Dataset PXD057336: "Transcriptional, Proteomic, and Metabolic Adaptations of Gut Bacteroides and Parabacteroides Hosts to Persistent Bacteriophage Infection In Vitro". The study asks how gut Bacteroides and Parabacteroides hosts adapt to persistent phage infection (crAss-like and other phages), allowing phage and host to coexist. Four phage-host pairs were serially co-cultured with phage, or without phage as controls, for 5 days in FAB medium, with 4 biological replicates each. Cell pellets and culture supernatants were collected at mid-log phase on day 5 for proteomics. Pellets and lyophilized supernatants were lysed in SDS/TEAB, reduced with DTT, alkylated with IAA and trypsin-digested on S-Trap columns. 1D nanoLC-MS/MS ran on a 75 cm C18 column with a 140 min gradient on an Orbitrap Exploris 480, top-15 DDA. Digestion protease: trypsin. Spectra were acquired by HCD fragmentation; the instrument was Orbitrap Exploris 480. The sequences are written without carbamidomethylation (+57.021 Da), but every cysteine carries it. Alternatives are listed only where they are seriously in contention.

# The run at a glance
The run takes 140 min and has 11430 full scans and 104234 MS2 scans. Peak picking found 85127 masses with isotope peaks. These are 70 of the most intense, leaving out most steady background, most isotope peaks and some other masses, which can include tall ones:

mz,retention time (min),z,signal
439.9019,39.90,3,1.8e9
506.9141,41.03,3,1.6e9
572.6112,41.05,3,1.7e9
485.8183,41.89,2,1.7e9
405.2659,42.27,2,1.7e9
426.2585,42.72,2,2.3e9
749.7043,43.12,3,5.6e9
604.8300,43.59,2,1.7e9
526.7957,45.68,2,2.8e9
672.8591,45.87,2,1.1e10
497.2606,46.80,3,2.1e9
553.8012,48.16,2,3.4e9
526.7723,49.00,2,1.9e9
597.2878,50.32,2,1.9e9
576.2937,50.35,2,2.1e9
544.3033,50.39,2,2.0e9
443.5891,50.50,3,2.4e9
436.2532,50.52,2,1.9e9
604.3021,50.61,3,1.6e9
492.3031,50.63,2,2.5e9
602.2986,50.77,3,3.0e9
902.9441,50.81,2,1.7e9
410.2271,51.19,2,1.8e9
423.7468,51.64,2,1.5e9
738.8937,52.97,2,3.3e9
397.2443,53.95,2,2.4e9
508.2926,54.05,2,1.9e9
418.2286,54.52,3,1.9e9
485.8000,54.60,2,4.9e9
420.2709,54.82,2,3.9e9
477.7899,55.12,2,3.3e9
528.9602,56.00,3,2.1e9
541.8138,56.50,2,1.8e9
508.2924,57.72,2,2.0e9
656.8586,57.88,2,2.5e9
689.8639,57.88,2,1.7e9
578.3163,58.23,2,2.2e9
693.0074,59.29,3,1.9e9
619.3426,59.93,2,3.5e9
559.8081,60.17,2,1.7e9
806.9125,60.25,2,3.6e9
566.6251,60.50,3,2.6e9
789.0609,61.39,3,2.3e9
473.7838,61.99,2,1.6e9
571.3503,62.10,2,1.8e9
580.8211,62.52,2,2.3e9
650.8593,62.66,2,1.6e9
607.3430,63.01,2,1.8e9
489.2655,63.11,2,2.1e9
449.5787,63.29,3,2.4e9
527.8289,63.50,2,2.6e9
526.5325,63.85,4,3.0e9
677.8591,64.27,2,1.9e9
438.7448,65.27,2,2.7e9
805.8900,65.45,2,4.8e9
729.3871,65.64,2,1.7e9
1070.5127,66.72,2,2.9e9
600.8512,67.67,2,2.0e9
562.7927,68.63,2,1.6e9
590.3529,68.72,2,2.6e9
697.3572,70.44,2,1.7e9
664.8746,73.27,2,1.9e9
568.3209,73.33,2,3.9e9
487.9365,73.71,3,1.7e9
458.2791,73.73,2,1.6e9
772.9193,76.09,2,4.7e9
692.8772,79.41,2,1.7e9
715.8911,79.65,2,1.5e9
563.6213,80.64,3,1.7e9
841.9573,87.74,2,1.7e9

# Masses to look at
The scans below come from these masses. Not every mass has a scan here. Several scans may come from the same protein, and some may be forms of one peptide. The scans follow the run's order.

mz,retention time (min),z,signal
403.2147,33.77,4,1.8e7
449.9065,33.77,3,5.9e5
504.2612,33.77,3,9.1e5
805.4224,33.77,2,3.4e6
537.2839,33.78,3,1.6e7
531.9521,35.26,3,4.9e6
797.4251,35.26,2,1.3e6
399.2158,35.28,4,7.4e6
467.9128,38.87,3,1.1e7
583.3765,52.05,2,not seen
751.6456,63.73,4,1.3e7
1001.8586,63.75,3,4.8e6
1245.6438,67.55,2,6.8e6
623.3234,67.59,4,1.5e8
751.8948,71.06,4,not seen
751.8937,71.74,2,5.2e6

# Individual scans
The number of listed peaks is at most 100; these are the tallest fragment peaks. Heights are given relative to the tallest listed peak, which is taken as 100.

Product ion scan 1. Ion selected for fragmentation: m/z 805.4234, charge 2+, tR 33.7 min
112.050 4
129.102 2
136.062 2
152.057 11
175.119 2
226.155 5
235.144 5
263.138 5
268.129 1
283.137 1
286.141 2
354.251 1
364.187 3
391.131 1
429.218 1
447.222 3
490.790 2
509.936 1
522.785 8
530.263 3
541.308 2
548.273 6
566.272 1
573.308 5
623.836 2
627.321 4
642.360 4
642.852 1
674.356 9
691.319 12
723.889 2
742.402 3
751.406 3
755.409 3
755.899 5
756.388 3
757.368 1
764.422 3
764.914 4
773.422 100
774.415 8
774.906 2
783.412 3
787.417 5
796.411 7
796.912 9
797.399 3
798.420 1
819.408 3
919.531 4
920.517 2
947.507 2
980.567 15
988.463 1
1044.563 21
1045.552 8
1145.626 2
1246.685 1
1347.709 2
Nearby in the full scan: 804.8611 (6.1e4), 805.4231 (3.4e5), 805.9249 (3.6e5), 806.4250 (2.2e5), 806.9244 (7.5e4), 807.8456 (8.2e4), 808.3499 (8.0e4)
Top hit: VYTTTPKKPNSAM(ox)R
Confidence: 99%
Source protein: Small ribosomal subunit protein uS12 (rpsL, Q8A472, Bacteroides thetaiotaomicron)
Peaks accounted for: 175.119 y1+, 226.155 int. PK, 235.144 a2+, 263.138 b2+, 354.251 int. PKK, 364.187 b3+, 447.222 b4-H2O+, 522.785 y9++, 541.308 y10-CH4SO++, 548.273 b5-H2O+, 573.308 y10++, 623.836 y11++, 627.321 y6-CH4SO+, 642.360 y12-CH4SO++, 674.356 y12++, 691.319 y6+, 723.889 y13-CH4SO++, 755.899 y13++, 773.422 b7-H2O+, 774.415 b7-NH3+, 796.411 precursor-H2O++, 796.912 precursor-NH3++, 819.408 y7+, 919.531 b8+, 947.507 y8+, 980.567 y9-CH4SO+, 1044.563 y9+, 1145.626 y10+, 1347.709 y12+

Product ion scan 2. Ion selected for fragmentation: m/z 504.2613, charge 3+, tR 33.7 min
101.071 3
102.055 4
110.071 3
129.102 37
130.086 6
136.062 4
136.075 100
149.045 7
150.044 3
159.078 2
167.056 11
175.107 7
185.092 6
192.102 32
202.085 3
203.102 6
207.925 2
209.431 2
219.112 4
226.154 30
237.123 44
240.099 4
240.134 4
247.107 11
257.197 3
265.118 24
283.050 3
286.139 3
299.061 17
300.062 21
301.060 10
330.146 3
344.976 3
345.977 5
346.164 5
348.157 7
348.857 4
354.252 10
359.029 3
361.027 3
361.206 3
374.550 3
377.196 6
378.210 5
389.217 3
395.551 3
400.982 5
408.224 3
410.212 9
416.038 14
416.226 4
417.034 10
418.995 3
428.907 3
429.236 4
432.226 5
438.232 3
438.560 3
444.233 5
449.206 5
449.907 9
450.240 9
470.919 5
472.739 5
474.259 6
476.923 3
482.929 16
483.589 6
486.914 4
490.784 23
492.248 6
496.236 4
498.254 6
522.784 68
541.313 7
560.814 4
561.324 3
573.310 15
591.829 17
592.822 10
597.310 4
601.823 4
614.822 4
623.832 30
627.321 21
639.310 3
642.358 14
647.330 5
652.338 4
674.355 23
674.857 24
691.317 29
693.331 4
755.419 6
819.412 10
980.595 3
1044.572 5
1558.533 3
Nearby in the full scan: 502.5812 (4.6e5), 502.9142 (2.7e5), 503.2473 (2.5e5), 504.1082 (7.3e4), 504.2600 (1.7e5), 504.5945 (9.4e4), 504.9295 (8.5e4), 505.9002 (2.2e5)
Compared with scan 1, this peptide measures about 99.07 Da lighter. The two peak together, so the shorter may have broken off the longer in the ion source. Recurring here: that scan's y6+, y7+, y9+, y9++, y10++, y11++ and y12++. Moved by the same mass: that scan's b3+ to 265.118 (b2+ here).
Top hit: YTTTPKKPNSAM(ox)R
Confidence: 98%
Source protein: Small ribosomal subunit protein uS12 (rpsL, Q8A472, Bacteroides thetaiotaomicron)
Peaks accounted for: 136.075 imm Y, 159.078 int. SA, 175.107 int. TT-CO, 185.092 int. TT-H2O, 203.102 int. TT, 226.154 int. PK, 237.123 a2+, 247.107 b2-H2O+, 257.197 int. KK, 265.118 b2+, 346.164 y6++, 348.157 b3-H2O+, 354.252 int. PKK, 378.210 y7-CH4SO++, 410.212 y7++, 416.226 y11+++, 449.206 b4-H2O+, 449.907 y12+++, 450.240 y12+++ isotope, 474.259 y8++, 482.929 precursor-CH4SO+++, 490.784 y9-CH4SO++, 498.254 precursor-H2O+++, 522.784 y9++, 541.313 y10-CH4SO++, 573.310 y10++, 591.829 y11-CH4SO++, 614.822 y11-H2O++, 623.832 y11++, 627.321 y6-CH4SO+, 642.358 y12-CH4SO++, 674.355 y12++, 674.857 y12++ isotope, 691.317 y6+, 755.419 y7-CH4SO+, 819.412 y7+, 1044.572 y9+

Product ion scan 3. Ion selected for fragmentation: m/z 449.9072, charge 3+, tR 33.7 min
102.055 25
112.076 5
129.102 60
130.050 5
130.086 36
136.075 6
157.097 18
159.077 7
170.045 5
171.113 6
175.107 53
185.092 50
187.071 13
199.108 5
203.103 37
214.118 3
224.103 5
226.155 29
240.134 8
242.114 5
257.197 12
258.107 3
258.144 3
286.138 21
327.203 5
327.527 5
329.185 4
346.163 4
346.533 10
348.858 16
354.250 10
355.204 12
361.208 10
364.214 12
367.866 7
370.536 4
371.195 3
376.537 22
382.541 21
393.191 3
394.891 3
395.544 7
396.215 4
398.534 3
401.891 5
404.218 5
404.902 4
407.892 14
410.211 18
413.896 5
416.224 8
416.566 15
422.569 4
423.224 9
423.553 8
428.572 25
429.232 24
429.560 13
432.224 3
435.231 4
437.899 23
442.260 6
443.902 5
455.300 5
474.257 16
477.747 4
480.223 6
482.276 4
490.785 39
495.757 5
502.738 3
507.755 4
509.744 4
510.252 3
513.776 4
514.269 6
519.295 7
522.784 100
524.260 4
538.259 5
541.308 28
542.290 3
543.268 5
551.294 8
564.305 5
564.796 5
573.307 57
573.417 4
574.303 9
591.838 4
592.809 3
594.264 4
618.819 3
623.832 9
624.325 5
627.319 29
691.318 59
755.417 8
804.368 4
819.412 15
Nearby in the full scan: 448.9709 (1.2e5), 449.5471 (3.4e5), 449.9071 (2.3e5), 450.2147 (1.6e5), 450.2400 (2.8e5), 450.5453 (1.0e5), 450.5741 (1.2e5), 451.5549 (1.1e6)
Against scan 2, the neutral mass is about 163.06 Da lighter. The two peak together, so the shorter may have broken off the longer in the ion source. Recurring here: scan 2's y6++, y7+, y7++, y8++, y9++, y10++, y11++ and y11+++.
Top hit: TTTPKKPNSAM(ox)R
Confidence: 99%
Source protein: Small ribosomal subunit protein uS12 (rpsL, Q8A472, Bacteroides thetaiotaomicron)
Peaks accounted for: 175.107 a2+, 185.092 b2-H2O+, 203.103 b2+, 286.138 b3-H2O+, 327.203 int. TPK, 346.163 y6++, 348.858 y9+++, 354.250 int. PKK, 382.541 y10+++, 393.191 y3+, 410.211 y7++, 416.224 y11+++, 428.572 precursor-CH4SO+++, 442.260 y8-CH4SO++, 443.902 precursor-H2O+++, 455.300 int. TPKK, 474.257 y8++, 480.223 y4+, 490.785 y9-CH4SO++, 513.776 b10++, 514.269 y9-NH3++, 522.784 y9++, 541.308 y10-CH4SO++, 564.305 y10-H2O++, 564.796 y10-NH3++, 573.307 y10++, 594.264 y5+, 623.832 y11++, 627.319 y6-CH4SO+, 691.318 y6+, 755.417 y7-CH4SO+, 819.412 y7+

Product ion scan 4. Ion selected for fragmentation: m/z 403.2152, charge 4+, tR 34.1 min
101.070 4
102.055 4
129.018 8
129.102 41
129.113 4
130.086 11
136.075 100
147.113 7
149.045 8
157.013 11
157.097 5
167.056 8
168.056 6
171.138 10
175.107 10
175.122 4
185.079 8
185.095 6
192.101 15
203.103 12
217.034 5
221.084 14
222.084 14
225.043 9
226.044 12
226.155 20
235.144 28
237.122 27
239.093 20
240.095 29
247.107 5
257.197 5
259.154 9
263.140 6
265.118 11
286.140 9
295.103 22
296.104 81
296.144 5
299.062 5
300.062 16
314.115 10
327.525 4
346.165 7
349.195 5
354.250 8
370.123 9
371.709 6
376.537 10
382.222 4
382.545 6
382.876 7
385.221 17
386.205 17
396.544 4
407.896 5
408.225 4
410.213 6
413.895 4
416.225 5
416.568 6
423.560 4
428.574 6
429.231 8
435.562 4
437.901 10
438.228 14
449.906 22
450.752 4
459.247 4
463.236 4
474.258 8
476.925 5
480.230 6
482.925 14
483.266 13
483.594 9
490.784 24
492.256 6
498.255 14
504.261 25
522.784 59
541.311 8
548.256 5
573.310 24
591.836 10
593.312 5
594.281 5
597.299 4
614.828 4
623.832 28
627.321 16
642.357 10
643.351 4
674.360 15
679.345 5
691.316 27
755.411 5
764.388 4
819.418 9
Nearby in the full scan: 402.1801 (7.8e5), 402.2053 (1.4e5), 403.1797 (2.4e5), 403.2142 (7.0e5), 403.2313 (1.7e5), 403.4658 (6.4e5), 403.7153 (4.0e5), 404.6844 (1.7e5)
The same neutral mass as scan 1, in a different charge state and at about the same time. Recurring here: scan 1's b2+, y1+, y6+, y7+, y9++, y10++, y11++ and y12++.
Top hit: VYTTTPKKPNSAM(ox)R
Confidence: 99%
Source protein: Small ribosomal subunit protein uS12 (rpsL, Q8A472, Bacteroides thetaiotaomicron)
Peaks accounted for: 129.113 imm R, 136.075 imm Y, 175.122 y1+, 235.144 a2+, 263.140 b2+, 346.165 y6++, 354.250 int. PKK, 382.545 y10+++, 382.876 y10+++ isotope, 410.213 y7++, 416.225 y11+++, 449.906 y12+++, 474.258 y8++, 480.230 y4+, 490.784 y9-CH4SO++, 504.261 y13+++, 522.784 y9++, 541.311 y10-CH4SO++, 573.310 y10++, 591.836 y11-CH4SO++, 614.828 y11-H2O++, 623.832 y11++, 627.321 y6-CH4SO+, 642.357 y12-CH4SO++, 674.360 y12++, 691.316 y6+, 819.418 y7+

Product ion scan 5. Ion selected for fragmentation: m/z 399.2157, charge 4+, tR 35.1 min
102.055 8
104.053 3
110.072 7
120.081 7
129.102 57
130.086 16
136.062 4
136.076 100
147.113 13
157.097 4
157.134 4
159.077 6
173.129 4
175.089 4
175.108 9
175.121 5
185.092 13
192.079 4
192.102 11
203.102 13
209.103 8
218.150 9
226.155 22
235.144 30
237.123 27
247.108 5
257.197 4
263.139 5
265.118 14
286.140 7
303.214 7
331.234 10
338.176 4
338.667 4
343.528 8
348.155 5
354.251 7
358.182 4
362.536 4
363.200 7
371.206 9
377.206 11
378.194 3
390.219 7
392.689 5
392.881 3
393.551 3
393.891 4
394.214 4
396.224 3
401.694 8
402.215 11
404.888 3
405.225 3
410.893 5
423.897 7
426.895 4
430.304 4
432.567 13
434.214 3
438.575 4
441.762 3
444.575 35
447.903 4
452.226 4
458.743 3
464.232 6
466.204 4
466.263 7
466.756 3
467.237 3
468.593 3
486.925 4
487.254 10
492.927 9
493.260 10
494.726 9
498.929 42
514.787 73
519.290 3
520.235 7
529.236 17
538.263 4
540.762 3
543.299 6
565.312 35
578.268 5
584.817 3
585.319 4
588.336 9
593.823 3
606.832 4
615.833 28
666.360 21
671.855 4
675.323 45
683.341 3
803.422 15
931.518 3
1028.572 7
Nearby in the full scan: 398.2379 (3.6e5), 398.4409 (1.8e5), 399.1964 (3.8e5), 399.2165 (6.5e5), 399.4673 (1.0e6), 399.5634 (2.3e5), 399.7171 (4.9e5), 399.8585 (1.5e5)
Against scan 4, the neutral mass is about 16.00 Da lighter. The peaks in common include scan 4's b2+ and y1+. Moved by the same mass, divided by the ion's charge: that scan's y4+ to 464.232, y6+ to 675.323, y7+ to 803.422, y7++ to 402.215, y8++ to 466.263.
Top hit: VYTTTPKKPNSAMR
Confidence: 99%
Source protein: Small ribosomal subunit protein uS12 (rpsL, Q8A472, Bacteroides thetaiotaomicron)
Peaks accounted for: 104.053 imm M, 136.076 imm Y, 159.077 int. SA, 175.108 int. TT-CO, 175.121 y1+, 185.092 int. TT-H2O, 203.102 int. TT, 226.155 int. PK, 235.144 a2+, 237.123 int. YT-CO, 247.108 int. YT-H2O, 257.197 int. KK, 263.139 b2+, 265.118 int. YT, 343.528 y9+++, 354.251 int. PKK, 377.206 y10+++, 396.224 b7++, 402.215 y7++, 410.893 y11+++, 444.575 y12+++, 464.232 y4+, 466.263 y8++, 498.929 y13+++, 514.787 y9++, 565.312 y10++, 578.268 y5+, 606.832 y11-H2O++, 615.833 y11++, 666.360 y12++, 675.323 y6+, 803.422 y7+, 931.518 y8+, 1028.572 y9+

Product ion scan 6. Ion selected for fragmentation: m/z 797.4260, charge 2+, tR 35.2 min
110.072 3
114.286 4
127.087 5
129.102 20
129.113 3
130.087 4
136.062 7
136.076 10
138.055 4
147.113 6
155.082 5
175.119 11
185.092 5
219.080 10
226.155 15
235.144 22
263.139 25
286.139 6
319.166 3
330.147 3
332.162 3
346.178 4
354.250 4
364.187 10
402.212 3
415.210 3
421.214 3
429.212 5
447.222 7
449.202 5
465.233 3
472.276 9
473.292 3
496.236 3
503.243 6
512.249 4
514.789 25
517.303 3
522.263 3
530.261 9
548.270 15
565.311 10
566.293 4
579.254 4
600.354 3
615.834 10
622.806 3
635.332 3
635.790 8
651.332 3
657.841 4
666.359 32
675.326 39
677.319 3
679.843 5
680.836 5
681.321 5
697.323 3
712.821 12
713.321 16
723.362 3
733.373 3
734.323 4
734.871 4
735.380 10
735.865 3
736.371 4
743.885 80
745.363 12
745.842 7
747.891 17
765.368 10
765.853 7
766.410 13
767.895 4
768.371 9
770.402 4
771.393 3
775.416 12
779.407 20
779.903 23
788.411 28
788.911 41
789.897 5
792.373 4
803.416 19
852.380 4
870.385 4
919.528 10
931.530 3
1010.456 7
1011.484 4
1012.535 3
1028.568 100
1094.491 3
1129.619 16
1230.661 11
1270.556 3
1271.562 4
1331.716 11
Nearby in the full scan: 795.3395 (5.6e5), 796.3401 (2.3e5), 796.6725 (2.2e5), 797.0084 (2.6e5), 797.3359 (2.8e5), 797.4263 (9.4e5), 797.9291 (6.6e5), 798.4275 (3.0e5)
Same neutral mass as scan 5, in a different charge state and at about the same time. Shared peaks include that scan's y6+, y7+, y7++, y9+, y9++, y10++, y11++ and y12++.
Top hit: VYTTTPKKPNSAMR
Confidence: 99%
Source protein: Small ribosomal subunit protein uS12 (rpsL, Q8A472, Bacteroides thetaiotaomicron)
Peaks accounted for: 129.113 imm R, 136.076 imm Y, 175.119 y1+, 226.155 int. PK, 235.144 a2+, 263.139 b2+, 346.178 b3-H2O+, 354.250 int. PKK, 364.187 b3+, 402.212 y7++, 447.222 b4-H2O+, 465.233 b4+, 514.789 y9++, 548.270 b5-H2O+, 565.311 y10++, 615.834 y11++, 657.841 y12-NH3++, 666.359 y12++, 675.326 y6+, 747.891 y13++, 788.411 precursor-H2O++, 788.911 precursor-NH3++, 803.416 y7+, 919.528 b8+, 1028.568 y9+, 1129.619 y10+, 1230.661 y11+, 1331.716 y12+

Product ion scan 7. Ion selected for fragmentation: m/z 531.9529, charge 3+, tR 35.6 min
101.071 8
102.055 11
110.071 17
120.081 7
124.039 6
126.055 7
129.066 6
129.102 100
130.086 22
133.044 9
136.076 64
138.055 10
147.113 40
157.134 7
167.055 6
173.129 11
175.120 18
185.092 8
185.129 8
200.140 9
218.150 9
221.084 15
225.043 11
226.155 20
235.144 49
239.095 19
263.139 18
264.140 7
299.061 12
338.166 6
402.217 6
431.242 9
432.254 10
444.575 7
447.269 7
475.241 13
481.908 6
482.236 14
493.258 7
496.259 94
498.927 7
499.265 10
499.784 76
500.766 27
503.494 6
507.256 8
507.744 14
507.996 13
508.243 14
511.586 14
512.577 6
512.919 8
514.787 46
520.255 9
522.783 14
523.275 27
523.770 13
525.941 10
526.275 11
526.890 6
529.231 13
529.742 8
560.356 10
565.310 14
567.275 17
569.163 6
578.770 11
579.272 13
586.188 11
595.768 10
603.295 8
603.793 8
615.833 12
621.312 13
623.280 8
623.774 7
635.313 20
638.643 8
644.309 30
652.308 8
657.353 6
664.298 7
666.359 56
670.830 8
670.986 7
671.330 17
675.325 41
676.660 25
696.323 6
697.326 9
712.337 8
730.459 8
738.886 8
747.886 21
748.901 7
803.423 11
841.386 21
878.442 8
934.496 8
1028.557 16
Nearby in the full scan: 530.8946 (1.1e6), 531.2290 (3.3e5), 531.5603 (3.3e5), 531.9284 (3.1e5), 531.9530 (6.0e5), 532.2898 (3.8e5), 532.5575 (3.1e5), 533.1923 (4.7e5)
Same neutral mass as scan 6, in a different charge state and at about the same time. Recurring here: that scan's y7+, y7++, y9+, y9++, y10++, y11++, y12++ and y13++.
Top hit: VYTTTPKKPNSAMR
Confidence: 99%
Source protein: Small ribosomal subunit protein uS12 (rpsL, Q8A472, Bacteroides thetaiotaomicron)
Peaks accounted for: 136.076 imm Y, 175.120 y1+, 235.144 a2+, 263.139 b2+, 338.166 y6++, 402.217 y7++, 444.575 y12+++, 498.927 y13+++, 499.265 y13+++ isotope, 499.784 b9-H2O++, 514.787 y9++, 525.941 precursor-H2O+++, 526.275 precursor-NH3+++, 565.310 y10++, 615.833 y11++, 657.353 y12-H2O++, 666.359 y12++, 675.325 y6+, 738.886 y13-H2O++, 747.886 y13++, 803.423 y7+, 1028.557 y9+

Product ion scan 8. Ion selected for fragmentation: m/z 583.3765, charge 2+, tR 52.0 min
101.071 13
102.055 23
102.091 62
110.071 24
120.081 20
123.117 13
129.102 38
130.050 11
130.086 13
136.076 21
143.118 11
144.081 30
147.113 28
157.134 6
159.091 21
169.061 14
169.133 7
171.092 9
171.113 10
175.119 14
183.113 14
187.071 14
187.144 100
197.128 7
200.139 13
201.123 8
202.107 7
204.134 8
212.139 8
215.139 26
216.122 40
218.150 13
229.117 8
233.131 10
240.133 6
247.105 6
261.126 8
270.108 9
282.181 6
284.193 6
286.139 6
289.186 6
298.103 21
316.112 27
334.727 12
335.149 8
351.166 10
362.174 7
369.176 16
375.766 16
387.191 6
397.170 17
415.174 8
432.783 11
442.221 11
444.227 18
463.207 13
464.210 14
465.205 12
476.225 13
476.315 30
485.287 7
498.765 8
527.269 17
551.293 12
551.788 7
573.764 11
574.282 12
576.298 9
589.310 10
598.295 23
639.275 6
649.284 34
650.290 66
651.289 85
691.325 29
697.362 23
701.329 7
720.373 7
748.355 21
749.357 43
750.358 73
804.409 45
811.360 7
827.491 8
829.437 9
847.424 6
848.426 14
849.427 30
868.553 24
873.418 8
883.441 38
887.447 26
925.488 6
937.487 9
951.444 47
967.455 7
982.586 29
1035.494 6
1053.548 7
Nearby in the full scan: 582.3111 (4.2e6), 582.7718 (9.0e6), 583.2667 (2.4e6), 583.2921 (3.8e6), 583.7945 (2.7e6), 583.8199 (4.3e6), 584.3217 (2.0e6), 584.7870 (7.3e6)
Top hit: unassigned
Some peaks fit a peptide that may have been co-isolated: TLM(ox)LDDATAAK/2 at m/z 583.29, with 147.113 y1+, 215.139 b2+, 218.150 y2+, 289.186 y3+, 362.174 b3+, 576.298 y6+, 691.325 y7+, 804.409 y8+, 951.444 y9+

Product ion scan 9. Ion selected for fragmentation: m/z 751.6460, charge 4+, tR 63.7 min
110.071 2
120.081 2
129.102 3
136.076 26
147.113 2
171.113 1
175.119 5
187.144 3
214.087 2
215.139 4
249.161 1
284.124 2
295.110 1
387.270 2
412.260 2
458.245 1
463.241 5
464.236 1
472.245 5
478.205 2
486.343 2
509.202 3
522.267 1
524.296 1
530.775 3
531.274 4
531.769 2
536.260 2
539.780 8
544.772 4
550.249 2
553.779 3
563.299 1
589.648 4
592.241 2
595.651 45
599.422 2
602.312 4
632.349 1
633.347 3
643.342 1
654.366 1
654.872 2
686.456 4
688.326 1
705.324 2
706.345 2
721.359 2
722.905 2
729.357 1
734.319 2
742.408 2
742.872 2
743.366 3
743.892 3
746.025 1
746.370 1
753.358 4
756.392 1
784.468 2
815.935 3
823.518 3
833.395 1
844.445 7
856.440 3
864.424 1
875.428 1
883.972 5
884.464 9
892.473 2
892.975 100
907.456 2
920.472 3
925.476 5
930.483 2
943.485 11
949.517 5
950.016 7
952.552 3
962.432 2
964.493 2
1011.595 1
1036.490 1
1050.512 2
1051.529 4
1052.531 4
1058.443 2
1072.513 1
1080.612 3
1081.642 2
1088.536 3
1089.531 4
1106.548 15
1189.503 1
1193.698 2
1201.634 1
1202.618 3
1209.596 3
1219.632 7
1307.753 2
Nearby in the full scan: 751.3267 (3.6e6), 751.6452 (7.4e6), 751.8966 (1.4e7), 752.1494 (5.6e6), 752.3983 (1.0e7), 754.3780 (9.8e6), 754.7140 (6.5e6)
Top hit: LTNGKEVNSYIPGEGHNLQEHSIVLVR
Confidence: 99%
Source protein: a variant or close relative of Small ribosomal subunit protein uS12 (rpsL, Q8A472, Bacteroides thetaiotaomicron)
Peaks accounted for: 110.071 imm H, 136.076 imm Y, 175.119 y1+, 187.144 a2+, 215.139 b2+, 284.124 int. PGE, 387.270 y3+, 412.260 y7++, 463.241 b9-H2O++, 472.245 b9++, 478.205 int. PGEGH, 486.343 y4+, 544.772 b10-H2O++, 553.779 b10++, 563.299 y15+++, 595.651 y16+++, 599.422 y5+, 633.347 y17+++, 643.342 b6+, 654.366 y11++, 654.872 y11++ isotope, 686.456 y6+, 722.905 y12++, 742.408 b7+, 742.872 b14-H2O++, 743.366 b14-NH3++, 815.935 y14++, 823.518 y7+, 844.445 y15++, 856.440 b8+, 883.972 y16-H2O++, 884.464 y16-NH3++, 892.473 y24+++, 892.975 y16++, 925.476 b9-H2O+, 930.483 y25+++, 943.485 b9+, 949.517 y17++, 950.016 y17++ isotope, 952.552 y8+, 1080.612 y9+, 1088.536 b10-H2O+, 1089.531 b10-NH3+, 1106.548 b10+, 1193.698 y10+, 1201.634 b11-H2O+, 1202.618 b11-NH3+, 1219.632 b11+, 1307.753 y11+

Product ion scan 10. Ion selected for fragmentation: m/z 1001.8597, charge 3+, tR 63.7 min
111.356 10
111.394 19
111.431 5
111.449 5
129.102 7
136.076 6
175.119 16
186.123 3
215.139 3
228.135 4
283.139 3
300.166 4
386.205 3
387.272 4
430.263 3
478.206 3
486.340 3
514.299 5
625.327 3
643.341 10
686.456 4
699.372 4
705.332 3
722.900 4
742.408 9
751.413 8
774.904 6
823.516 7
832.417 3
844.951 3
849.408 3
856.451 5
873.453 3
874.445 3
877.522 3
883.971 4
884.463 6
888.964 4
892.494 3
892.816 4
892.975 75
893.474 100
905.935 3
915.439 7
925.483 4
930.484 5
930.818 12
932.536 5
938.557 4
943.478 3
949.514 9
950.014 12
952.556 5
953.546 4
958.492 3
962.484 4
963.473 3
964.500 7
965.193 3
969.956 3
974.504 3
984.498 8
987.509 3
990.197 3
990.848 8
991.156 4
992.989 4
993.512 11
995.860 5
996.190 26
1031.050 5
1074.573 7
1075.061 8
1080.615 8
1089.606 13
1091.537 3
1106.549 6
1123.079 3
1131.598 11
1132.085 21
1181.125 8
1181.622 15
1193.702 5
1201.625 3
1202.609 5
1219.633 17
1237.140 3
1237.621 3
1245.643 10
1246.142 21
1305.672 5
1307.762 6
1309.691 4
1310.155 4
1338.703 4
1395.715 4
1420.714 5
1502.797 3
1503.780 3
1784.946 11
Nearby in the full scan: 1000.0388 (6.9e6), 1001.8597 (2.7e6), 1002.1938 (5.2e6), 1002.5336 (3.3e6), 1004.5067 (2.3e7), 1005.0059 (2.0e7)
The same neutral mass as scan 9, in a different charge state and at about the same time. The peaks in common include scan 9's y7+, y8+, y9+, y10+, y12++, y16++, y17++ and y25+++.
Top hit: LTNGKEVNSYIPGEGHNLQEHSIVLVR
Confidence: 99%
Source protein: a variant or close relative of Small ribosomal subunit protein uS12 (rpsL, Q8A472, Bacteroides thetaiotaomicron)
Peaks accounted for: 136.076 imm Y, 175.119 y1+, 186.123 int. GK, 215.139 b2+, 228.135 int. NL, 300.166 int. NGK, 386.205 b4+, 387.272 y3+, 478.206 int. PGEGH, 486.340 y4+, 514.299 b5+, 625.327 b6-H2O+, 643.341 b6+, 686.456 y6+, 722.900 y12++, 742.408 b7+, 751.413 y13++, 823.516 y7+, 856.451 b8+, 883.971 y16-H2O++, 884.463 y16-NH3++, 892.975 y16++, 893.474 y16++ isotope, 905.935 b17++, 925.483 b9-H2O+, 930.484 y25+++, 930.818 y25+++ isotope, 943.478 b9+, 949.514 y17++, 950.014 y17++ isotope, 952.556 y8+, 962.484 b18++, 995.860 precursor-H2O+++, 996.190 precursor-NH3+++, 1031.050 y18++, 1074.573 y19++, 1080.615 y9+, 1106.549 b10+, 1123.079 y20-NH3++, 1131.598 y20++, 1181.125 y21++, 1181.622 y21++ isotope, 1193.702 y10+, 1201.625 b11-H2O+, 1202.609 b11-NH3+, 1219.633 b11+, 1237.140 y22-NH3++, 1245.643 y22++, 1246.142 y22++ isotope, 1309.691 y23++, 1784.946 y16+

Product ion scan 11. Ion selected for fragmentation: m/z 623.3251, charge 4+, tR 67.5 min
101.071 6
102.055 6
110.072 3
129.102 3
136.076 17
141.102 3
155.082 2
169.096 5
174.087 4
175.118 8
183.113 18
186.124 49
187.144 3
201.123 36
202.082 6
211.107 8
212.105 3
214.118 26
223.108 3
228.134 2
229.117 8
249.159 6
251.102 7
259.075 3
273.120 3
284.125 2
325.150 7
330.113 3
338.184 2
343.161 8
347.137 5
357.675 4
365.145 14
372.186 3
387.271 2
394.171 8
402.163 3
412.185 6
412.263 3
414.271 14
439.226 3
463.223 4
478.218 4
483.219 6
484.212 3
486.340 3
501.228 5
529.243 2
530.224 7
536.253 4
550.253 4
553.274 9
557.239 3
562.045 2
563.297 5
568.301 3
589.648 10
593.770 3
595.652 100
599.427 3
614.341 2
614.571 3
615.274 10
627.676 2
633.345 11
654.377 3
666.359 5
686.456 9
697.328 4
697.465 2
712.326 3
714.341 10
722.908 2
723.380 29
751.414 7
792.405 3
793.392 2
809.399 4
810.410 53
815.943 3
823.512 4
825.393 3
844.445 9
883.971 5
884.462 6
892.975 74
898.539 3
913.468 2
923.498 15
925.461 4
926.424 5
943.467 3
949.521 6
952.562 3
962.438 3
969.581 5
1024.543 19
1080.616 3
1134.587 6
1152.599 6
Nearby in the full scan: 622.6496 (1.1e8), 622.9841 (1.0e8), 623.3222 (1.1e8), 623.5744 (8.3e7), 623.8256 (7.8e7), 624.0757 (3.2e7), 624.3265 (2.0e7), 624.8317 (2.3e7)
Relative to scan 9, this peptide measures about 513.28 Da lighter. Recurring here: scan 9's y12++, y14++, y15++, y15+++, y16++, y16+++, y17++ and y17+++. Moved by the same mass: scan 9's b7+ to 229.117 (b2+ here), b8+ to 343.161 (b3+ here).
Top hit: EVNSYIPGEGHNLQEHSIVLVR
Confidence: 99%
Source protein: Small ribosomal subunit protein uS12 (rpsL, Q8A472, Bacteroides thetaiotaomicron)
Peaks accounted for: 101.071 imm Q, 102.055 a1+, 110.072 imm H, 136.076 imm Y, 155.082 int. PG, 174.087 int. NS-CO, 175.118 y1+, 201.123 a2+, 202.082 int. NS, 211.107 b2-H2O+, 223.108 int. SY-CO, 228.134 int. NL, 229.117 b2+, 251.102 int. SY, 284.125 int. PGE, 325.150 b3-H2O+, 343.161 b3+, 347.137 int. NSY-H2O, 365.145 int. NSY, 387.271 y3+, 412.185 b4-H2O+, 412.263 y7++, 486.340 y4+, 563.297 y15+++, 595.652 y16+++, 599.427 y5+, 633.345 y17+++, 654.377 y11++, 686.456 y6+, 697.328 b13-NH3++, 722.908 y12++, 751.414 y13++, 815.943 y14++, 823.512 y7+, 825.393 b15-H2O++, 844.445 y15++, 883.971 y16-H2O++, 884.462 y16-NH3++, 892.975 y16++, 949.521 y17++, 952.562 y8+, 1080.616 y9+
Another precursor seems to contribute: NVESANVQTLSGLNTYR/3 at m/z 622.65, with 214.118 b2+, 338.184 y2+, 501.228 b5+, 553.274 y4+, 615.274 b6+, 666.359 y5+, 714.341 b7+, 723.380 y6+, 810.410 y7+, 923.498 y8+, 1024.543 y9+, 1152.599 y10+

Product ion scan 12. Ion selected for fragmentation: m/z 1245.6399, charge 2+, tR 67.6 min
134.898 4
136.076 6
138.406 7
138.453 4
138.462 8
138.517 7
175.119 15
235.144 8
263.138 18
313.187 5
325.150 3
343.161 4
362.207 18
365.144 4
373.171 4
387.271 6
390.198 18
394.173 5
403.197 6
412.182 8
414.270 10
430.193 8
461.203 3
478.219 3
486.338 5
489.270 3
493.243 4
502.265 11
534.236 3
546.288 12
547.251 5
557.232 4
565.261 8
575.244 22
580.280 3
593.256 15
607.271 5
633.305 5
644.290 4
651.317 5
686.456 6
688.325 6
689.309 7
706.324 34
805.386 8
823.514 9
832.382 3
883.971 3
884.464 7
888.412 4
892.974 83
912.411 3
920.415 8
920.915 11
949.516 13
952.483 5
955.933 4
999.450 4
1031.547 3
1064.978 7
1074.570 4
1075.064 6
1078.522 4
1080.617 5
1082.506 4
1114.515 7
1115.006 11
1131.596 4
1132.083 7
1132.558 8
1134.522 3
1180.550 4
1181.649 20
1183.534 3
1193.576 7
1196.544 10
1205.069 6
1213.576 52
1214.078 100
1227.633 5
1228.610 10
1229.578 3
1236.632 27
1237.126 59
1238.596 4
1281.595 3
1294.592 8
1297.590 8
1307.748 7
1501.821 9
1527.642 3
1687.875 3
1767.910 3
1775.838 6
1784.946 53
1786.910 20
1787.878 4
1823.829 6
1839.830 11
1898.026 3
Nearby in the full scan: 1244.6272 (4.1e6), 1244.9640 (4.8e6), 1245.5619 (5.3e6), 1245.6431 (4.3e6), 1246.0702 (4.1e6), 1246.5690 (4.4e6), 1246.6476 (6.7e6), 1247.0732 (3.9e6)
Same neutral mass as scan 11, in a different charge state and at about the same time. Shared peaks include scan 11's y1+, y3+, y4+, y6+, y7+, y9+, y16++ and y17++.
Top hit: EVNSYIPGEGHNLQEHSIVLVR
Confidence: 99%
Source protein: Small ribosomal subunit protein uS12 (rpsL, Q8A472, Bacteroides thetaiotaomicron)
Peaks accounted for: 136.076 imm Y, 175.119 y1+, 325.150 b3-H2O+, 343.161 b3+, 365.144 int. NSY, 387.271 y3+, 412.182 b4-H2O+, 430.193 b4+, 486.338 y4+, 565.261 a5+, 575.244 b5-H2O+, 593.256 b5+, 686.456 y6+, 688.325 b6-H2O+, 689.309 b6-NH3+, 823.514 y7+, 883.971 y16-H2O++, 884.464 y16-NH3++, 892.974 y16++, 949.516 y17++, 1074.570 y19++, 1075.064 y19++ isotope, 1080.617 y9+, 1183.534 b11+, 1236.632 precursor-H2O++, 1237.126 precursor-NH3++, 1297.590 b12+, 1307.748 y11+, 1501.821 y13+, 1687.875 y15+, 1767.910 y16-NH3+, 1784.946 y16+, 1898.026 y17+
Another precursor seems to contribute: YVVMSAPSKDDTPM(ox)FVCGVNEK/2 at m/z 1245.57, with 263.138 b2+, 362.207 b3+, 390.198 y3+, 489.270 y4+, 546.288 y5+, 580.280 b5+, 651.317 b6+, 805.386 y7+, 1078.522 b10+, 1196.544 y10+, 1294.592 b12+, 1527.642 y13+, 1839.830 y16+

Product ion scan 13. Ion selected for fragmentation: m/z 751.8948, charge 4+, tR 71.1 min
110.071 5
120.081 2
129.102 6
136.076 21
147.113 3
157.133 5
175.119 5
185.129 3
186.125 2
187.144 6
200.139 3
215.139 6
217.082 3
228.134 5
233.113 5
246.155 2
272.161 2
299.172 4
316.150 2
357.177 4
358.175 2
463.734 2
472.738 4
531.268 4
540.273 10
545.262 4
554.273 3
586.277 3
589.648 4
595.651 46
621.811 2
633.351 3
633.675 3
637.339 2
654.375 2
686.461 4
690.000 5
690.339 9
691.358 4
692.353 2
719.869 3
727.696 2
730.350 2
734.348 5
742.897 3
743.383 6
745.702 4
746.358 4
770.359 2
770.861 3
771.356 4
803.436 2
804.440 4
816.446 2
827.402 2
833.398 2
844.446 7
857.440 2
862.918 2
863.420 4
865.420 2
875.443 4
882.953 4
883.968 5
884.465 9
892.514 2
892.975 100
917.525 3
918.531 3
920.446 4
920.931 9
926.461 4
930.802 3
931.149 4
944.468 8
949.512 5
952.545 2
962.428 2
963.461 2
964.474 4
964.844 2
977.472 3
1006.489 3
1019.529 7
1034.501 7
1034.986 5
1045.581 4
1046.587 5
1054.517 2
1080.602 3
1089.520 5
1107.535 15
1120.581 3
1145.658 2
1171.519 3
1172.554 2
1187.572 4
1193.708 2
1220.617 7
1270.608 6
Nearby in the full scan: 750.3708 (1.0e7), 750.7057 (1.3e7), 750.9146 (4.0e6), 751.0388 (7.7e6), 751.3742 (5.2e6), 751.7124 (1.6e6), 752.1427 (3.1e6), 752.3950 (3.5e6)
Relative to scan 10, this peptide measures about 0.99 Da heavier. Shared peaks include scan 10's b2+, y1+, y6+, y8+, y9+, y10+, y16++ and y17++. Shifted by that mass, divided by the ion's charge: that scan's b8+ to 857.440, b9+ to 944.468, b10+ to 1107.535, b11+ to 1220.617, y25+++ to 930.802.
Top hit: LTN(deam)GKEVNSYIPGEGHNLQEHSIVLVR
Confidence: 90%
Source protein: a variant or close relative of Small ribosomal subunit protein uS12 (rpsL, Q8A472, Bacteroides thetaiotaomicron)
Peaks accounted for: 110.071 imm H, 136.076 imm Y, 175.119 y1+, 186.125 int. GK, 187.144 a2+, 200.139 int. NL-CO, 215.139 b2+, 217.082 int. TN(deam), 228.134 int. NL, 463.734 b9-H2O++, 472.738 b9++, 545.262 b10-H2O++, 554.273 b10++, 595.651 y16+++, 633.351 y17+++, 654.375 y11++, 686.461 y6+, 742.897 y13-NH3++, 743.383 b7+, 844.446 y15++, 857.440 b8+, 883.968 y16-H2O++, 884.465 y16-NH3++, 892.975 y16++, 926.461 b9-H2O+, 930.802 y25+++, 944.468 b9+, 949.512 y17++, 952.545 y8+, 964.474 y26+++, 1080.602 y9+, 1089.520 b10-H2O+, 1107.535 b10+, 1193.708 y10+, 1220.617 b11+

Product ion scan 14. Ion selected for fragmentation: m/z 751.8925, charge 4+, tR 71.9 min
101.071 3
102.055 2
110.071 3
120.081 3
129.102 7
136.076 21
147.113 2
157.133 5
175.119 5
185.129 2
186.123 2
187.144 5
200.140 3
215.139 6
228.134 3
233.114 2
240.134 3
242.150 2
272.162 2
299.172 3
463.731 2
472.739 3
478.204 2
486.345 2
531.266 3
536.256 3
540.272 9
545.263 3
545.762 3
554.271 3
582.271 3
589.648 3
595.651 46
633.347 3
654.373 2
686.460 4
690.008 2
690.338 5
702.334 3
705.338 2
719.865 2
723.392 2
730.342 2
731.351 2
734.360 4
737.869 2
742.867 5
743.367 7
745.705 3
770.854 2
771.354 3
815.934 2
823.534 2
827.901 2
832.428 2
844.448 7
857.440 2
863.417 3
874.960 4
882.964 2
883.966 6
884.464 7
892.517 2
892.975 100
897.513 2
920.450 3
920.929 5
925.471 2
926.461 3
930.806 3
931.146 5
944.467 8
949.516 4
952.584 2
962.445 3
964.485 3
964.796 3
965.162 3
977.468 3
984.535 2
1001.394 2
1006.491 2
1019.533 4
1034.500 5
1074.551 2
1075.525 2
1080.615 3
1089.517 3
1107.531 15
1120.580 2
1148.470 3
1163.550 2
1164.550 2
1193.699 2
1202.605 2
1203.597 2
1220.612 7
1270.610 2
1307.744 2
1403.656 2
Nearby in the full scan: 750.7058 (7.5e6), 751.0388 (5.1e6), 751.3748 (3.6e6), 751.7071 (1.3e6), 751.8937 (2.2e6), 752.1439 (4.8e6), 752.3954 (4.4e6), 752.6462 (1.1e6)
Same precursor as scan 13. The peaks in common include that scan's y11++, y15++, y16++, y16+++, y17++, y17+++, y25+++ and y26+++.
Top hit: LTN(deam)GKEVNSYIPGEGHNLQEHSIVLVR
Confidence: 80%
Other candidates: LTNGKEVN(deam)SYIPGEGHNLQEHSIVLVR (15%)
Source protein: a variant or close relative of Small ribosomal subunit protein uS12 (rpsL, Q8A472, Bacteroides thetaiotaomicron)
Peaks accounted for under the best match: 101.071 imm Q, 102.055 imm E, 110.071 imm H, 136.076 imm Y, 175.119 y1+, 186.123 int. GK, 187.144 a2+, 200.140 int. NL-CO, 215.139 b2+, 228.134 int. NL, 242.150 int. LQ, 463.731 b9-H2O++, 472.739 b9++, 478.204 int. PGEGH, 486.345 y4+, 545.263 b10-H2O++, 545.762 b10-NH3++, 554.271 b10++, 595.651 y16+++, 633.347 y17+++, 654.373 y11++, 686.460 y6+, 743.367 b14-H2O++, 815.934 y14++, 844.448 y15++, 857.440 b8+, 883.966 y16-H2O++, 884.464 y16-NH3++, 892.975 y16++, 926.461 b9-H2O+, 930.806 y25+++, 931.146 y25+++ isotope, 944.467 b9+, 949.516 y17++, 964.485 y26+++, 1080.615 y9+, 1089.517 b10-H2O+, 1107.531 b10+, 1193.699 y10+, 1202.605 b11-H2O+, 1203.597 b11-NH3+, 1220.612 b11+, 1307.744 y11+

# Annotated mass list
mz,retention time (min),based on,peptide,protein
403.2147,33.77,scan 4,VYTTTPKKPNSAM(ox)R,rpsL
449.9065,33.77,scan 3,TTTPKKPNSAM(ox)R,rpsL
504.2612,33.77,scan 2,YTTTPKKPNSAM(ox)R,rpsL
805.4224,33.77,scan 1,VYTTTPKKPNSAM(ox)R,rpsL
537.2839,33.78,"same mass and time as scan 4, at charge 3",VYTTTPKKPNSAM(ox)R,rpsL
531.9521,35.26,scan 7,VYTTTPKKPNSAMR,rpsL
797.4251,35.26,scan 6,VYTTTPKKPNSAMR,rpsL
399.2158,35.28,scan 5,VYTTTPKKPNSAMR,rpsL
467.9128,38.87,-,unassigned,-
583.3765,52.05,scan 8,unassigned,-
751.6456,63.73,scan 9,LTNGKEVNSYIPGEGHNLQEHSIVLVR,a variant or close relative of rpsL
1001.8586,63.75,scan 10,LTNGKEVNSYIPGEGHNLQEHSIVLVR,a variant or close relative of rpsL
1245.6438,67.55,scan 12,EVNSYIPGEGHNLQEHSIVLVR,rpsL
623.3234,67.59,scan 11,EVNSYIPGEGHNLQEHSIVLVR,rpsL
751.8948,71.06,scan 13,LTN(deam)GKEVNSYIPGEGHNLQEHSIVLVR,a variant or close relative of rpsL
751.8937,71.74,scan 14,LTN(deam)GKEVNSYIPGEGHNLQEHSIVLVR (site uncertain),a variant or close relative of rpsL

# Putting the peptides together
- Scans 1, 2, 3, 4, 5, 6, 7, 9, 10, 11, 12, 13 and 14: 5 peptides of Small ribosomal subunit protein uS12 (rpsL, Q8A472, Bacteroides thetaiotaomicron) or of its close relatives.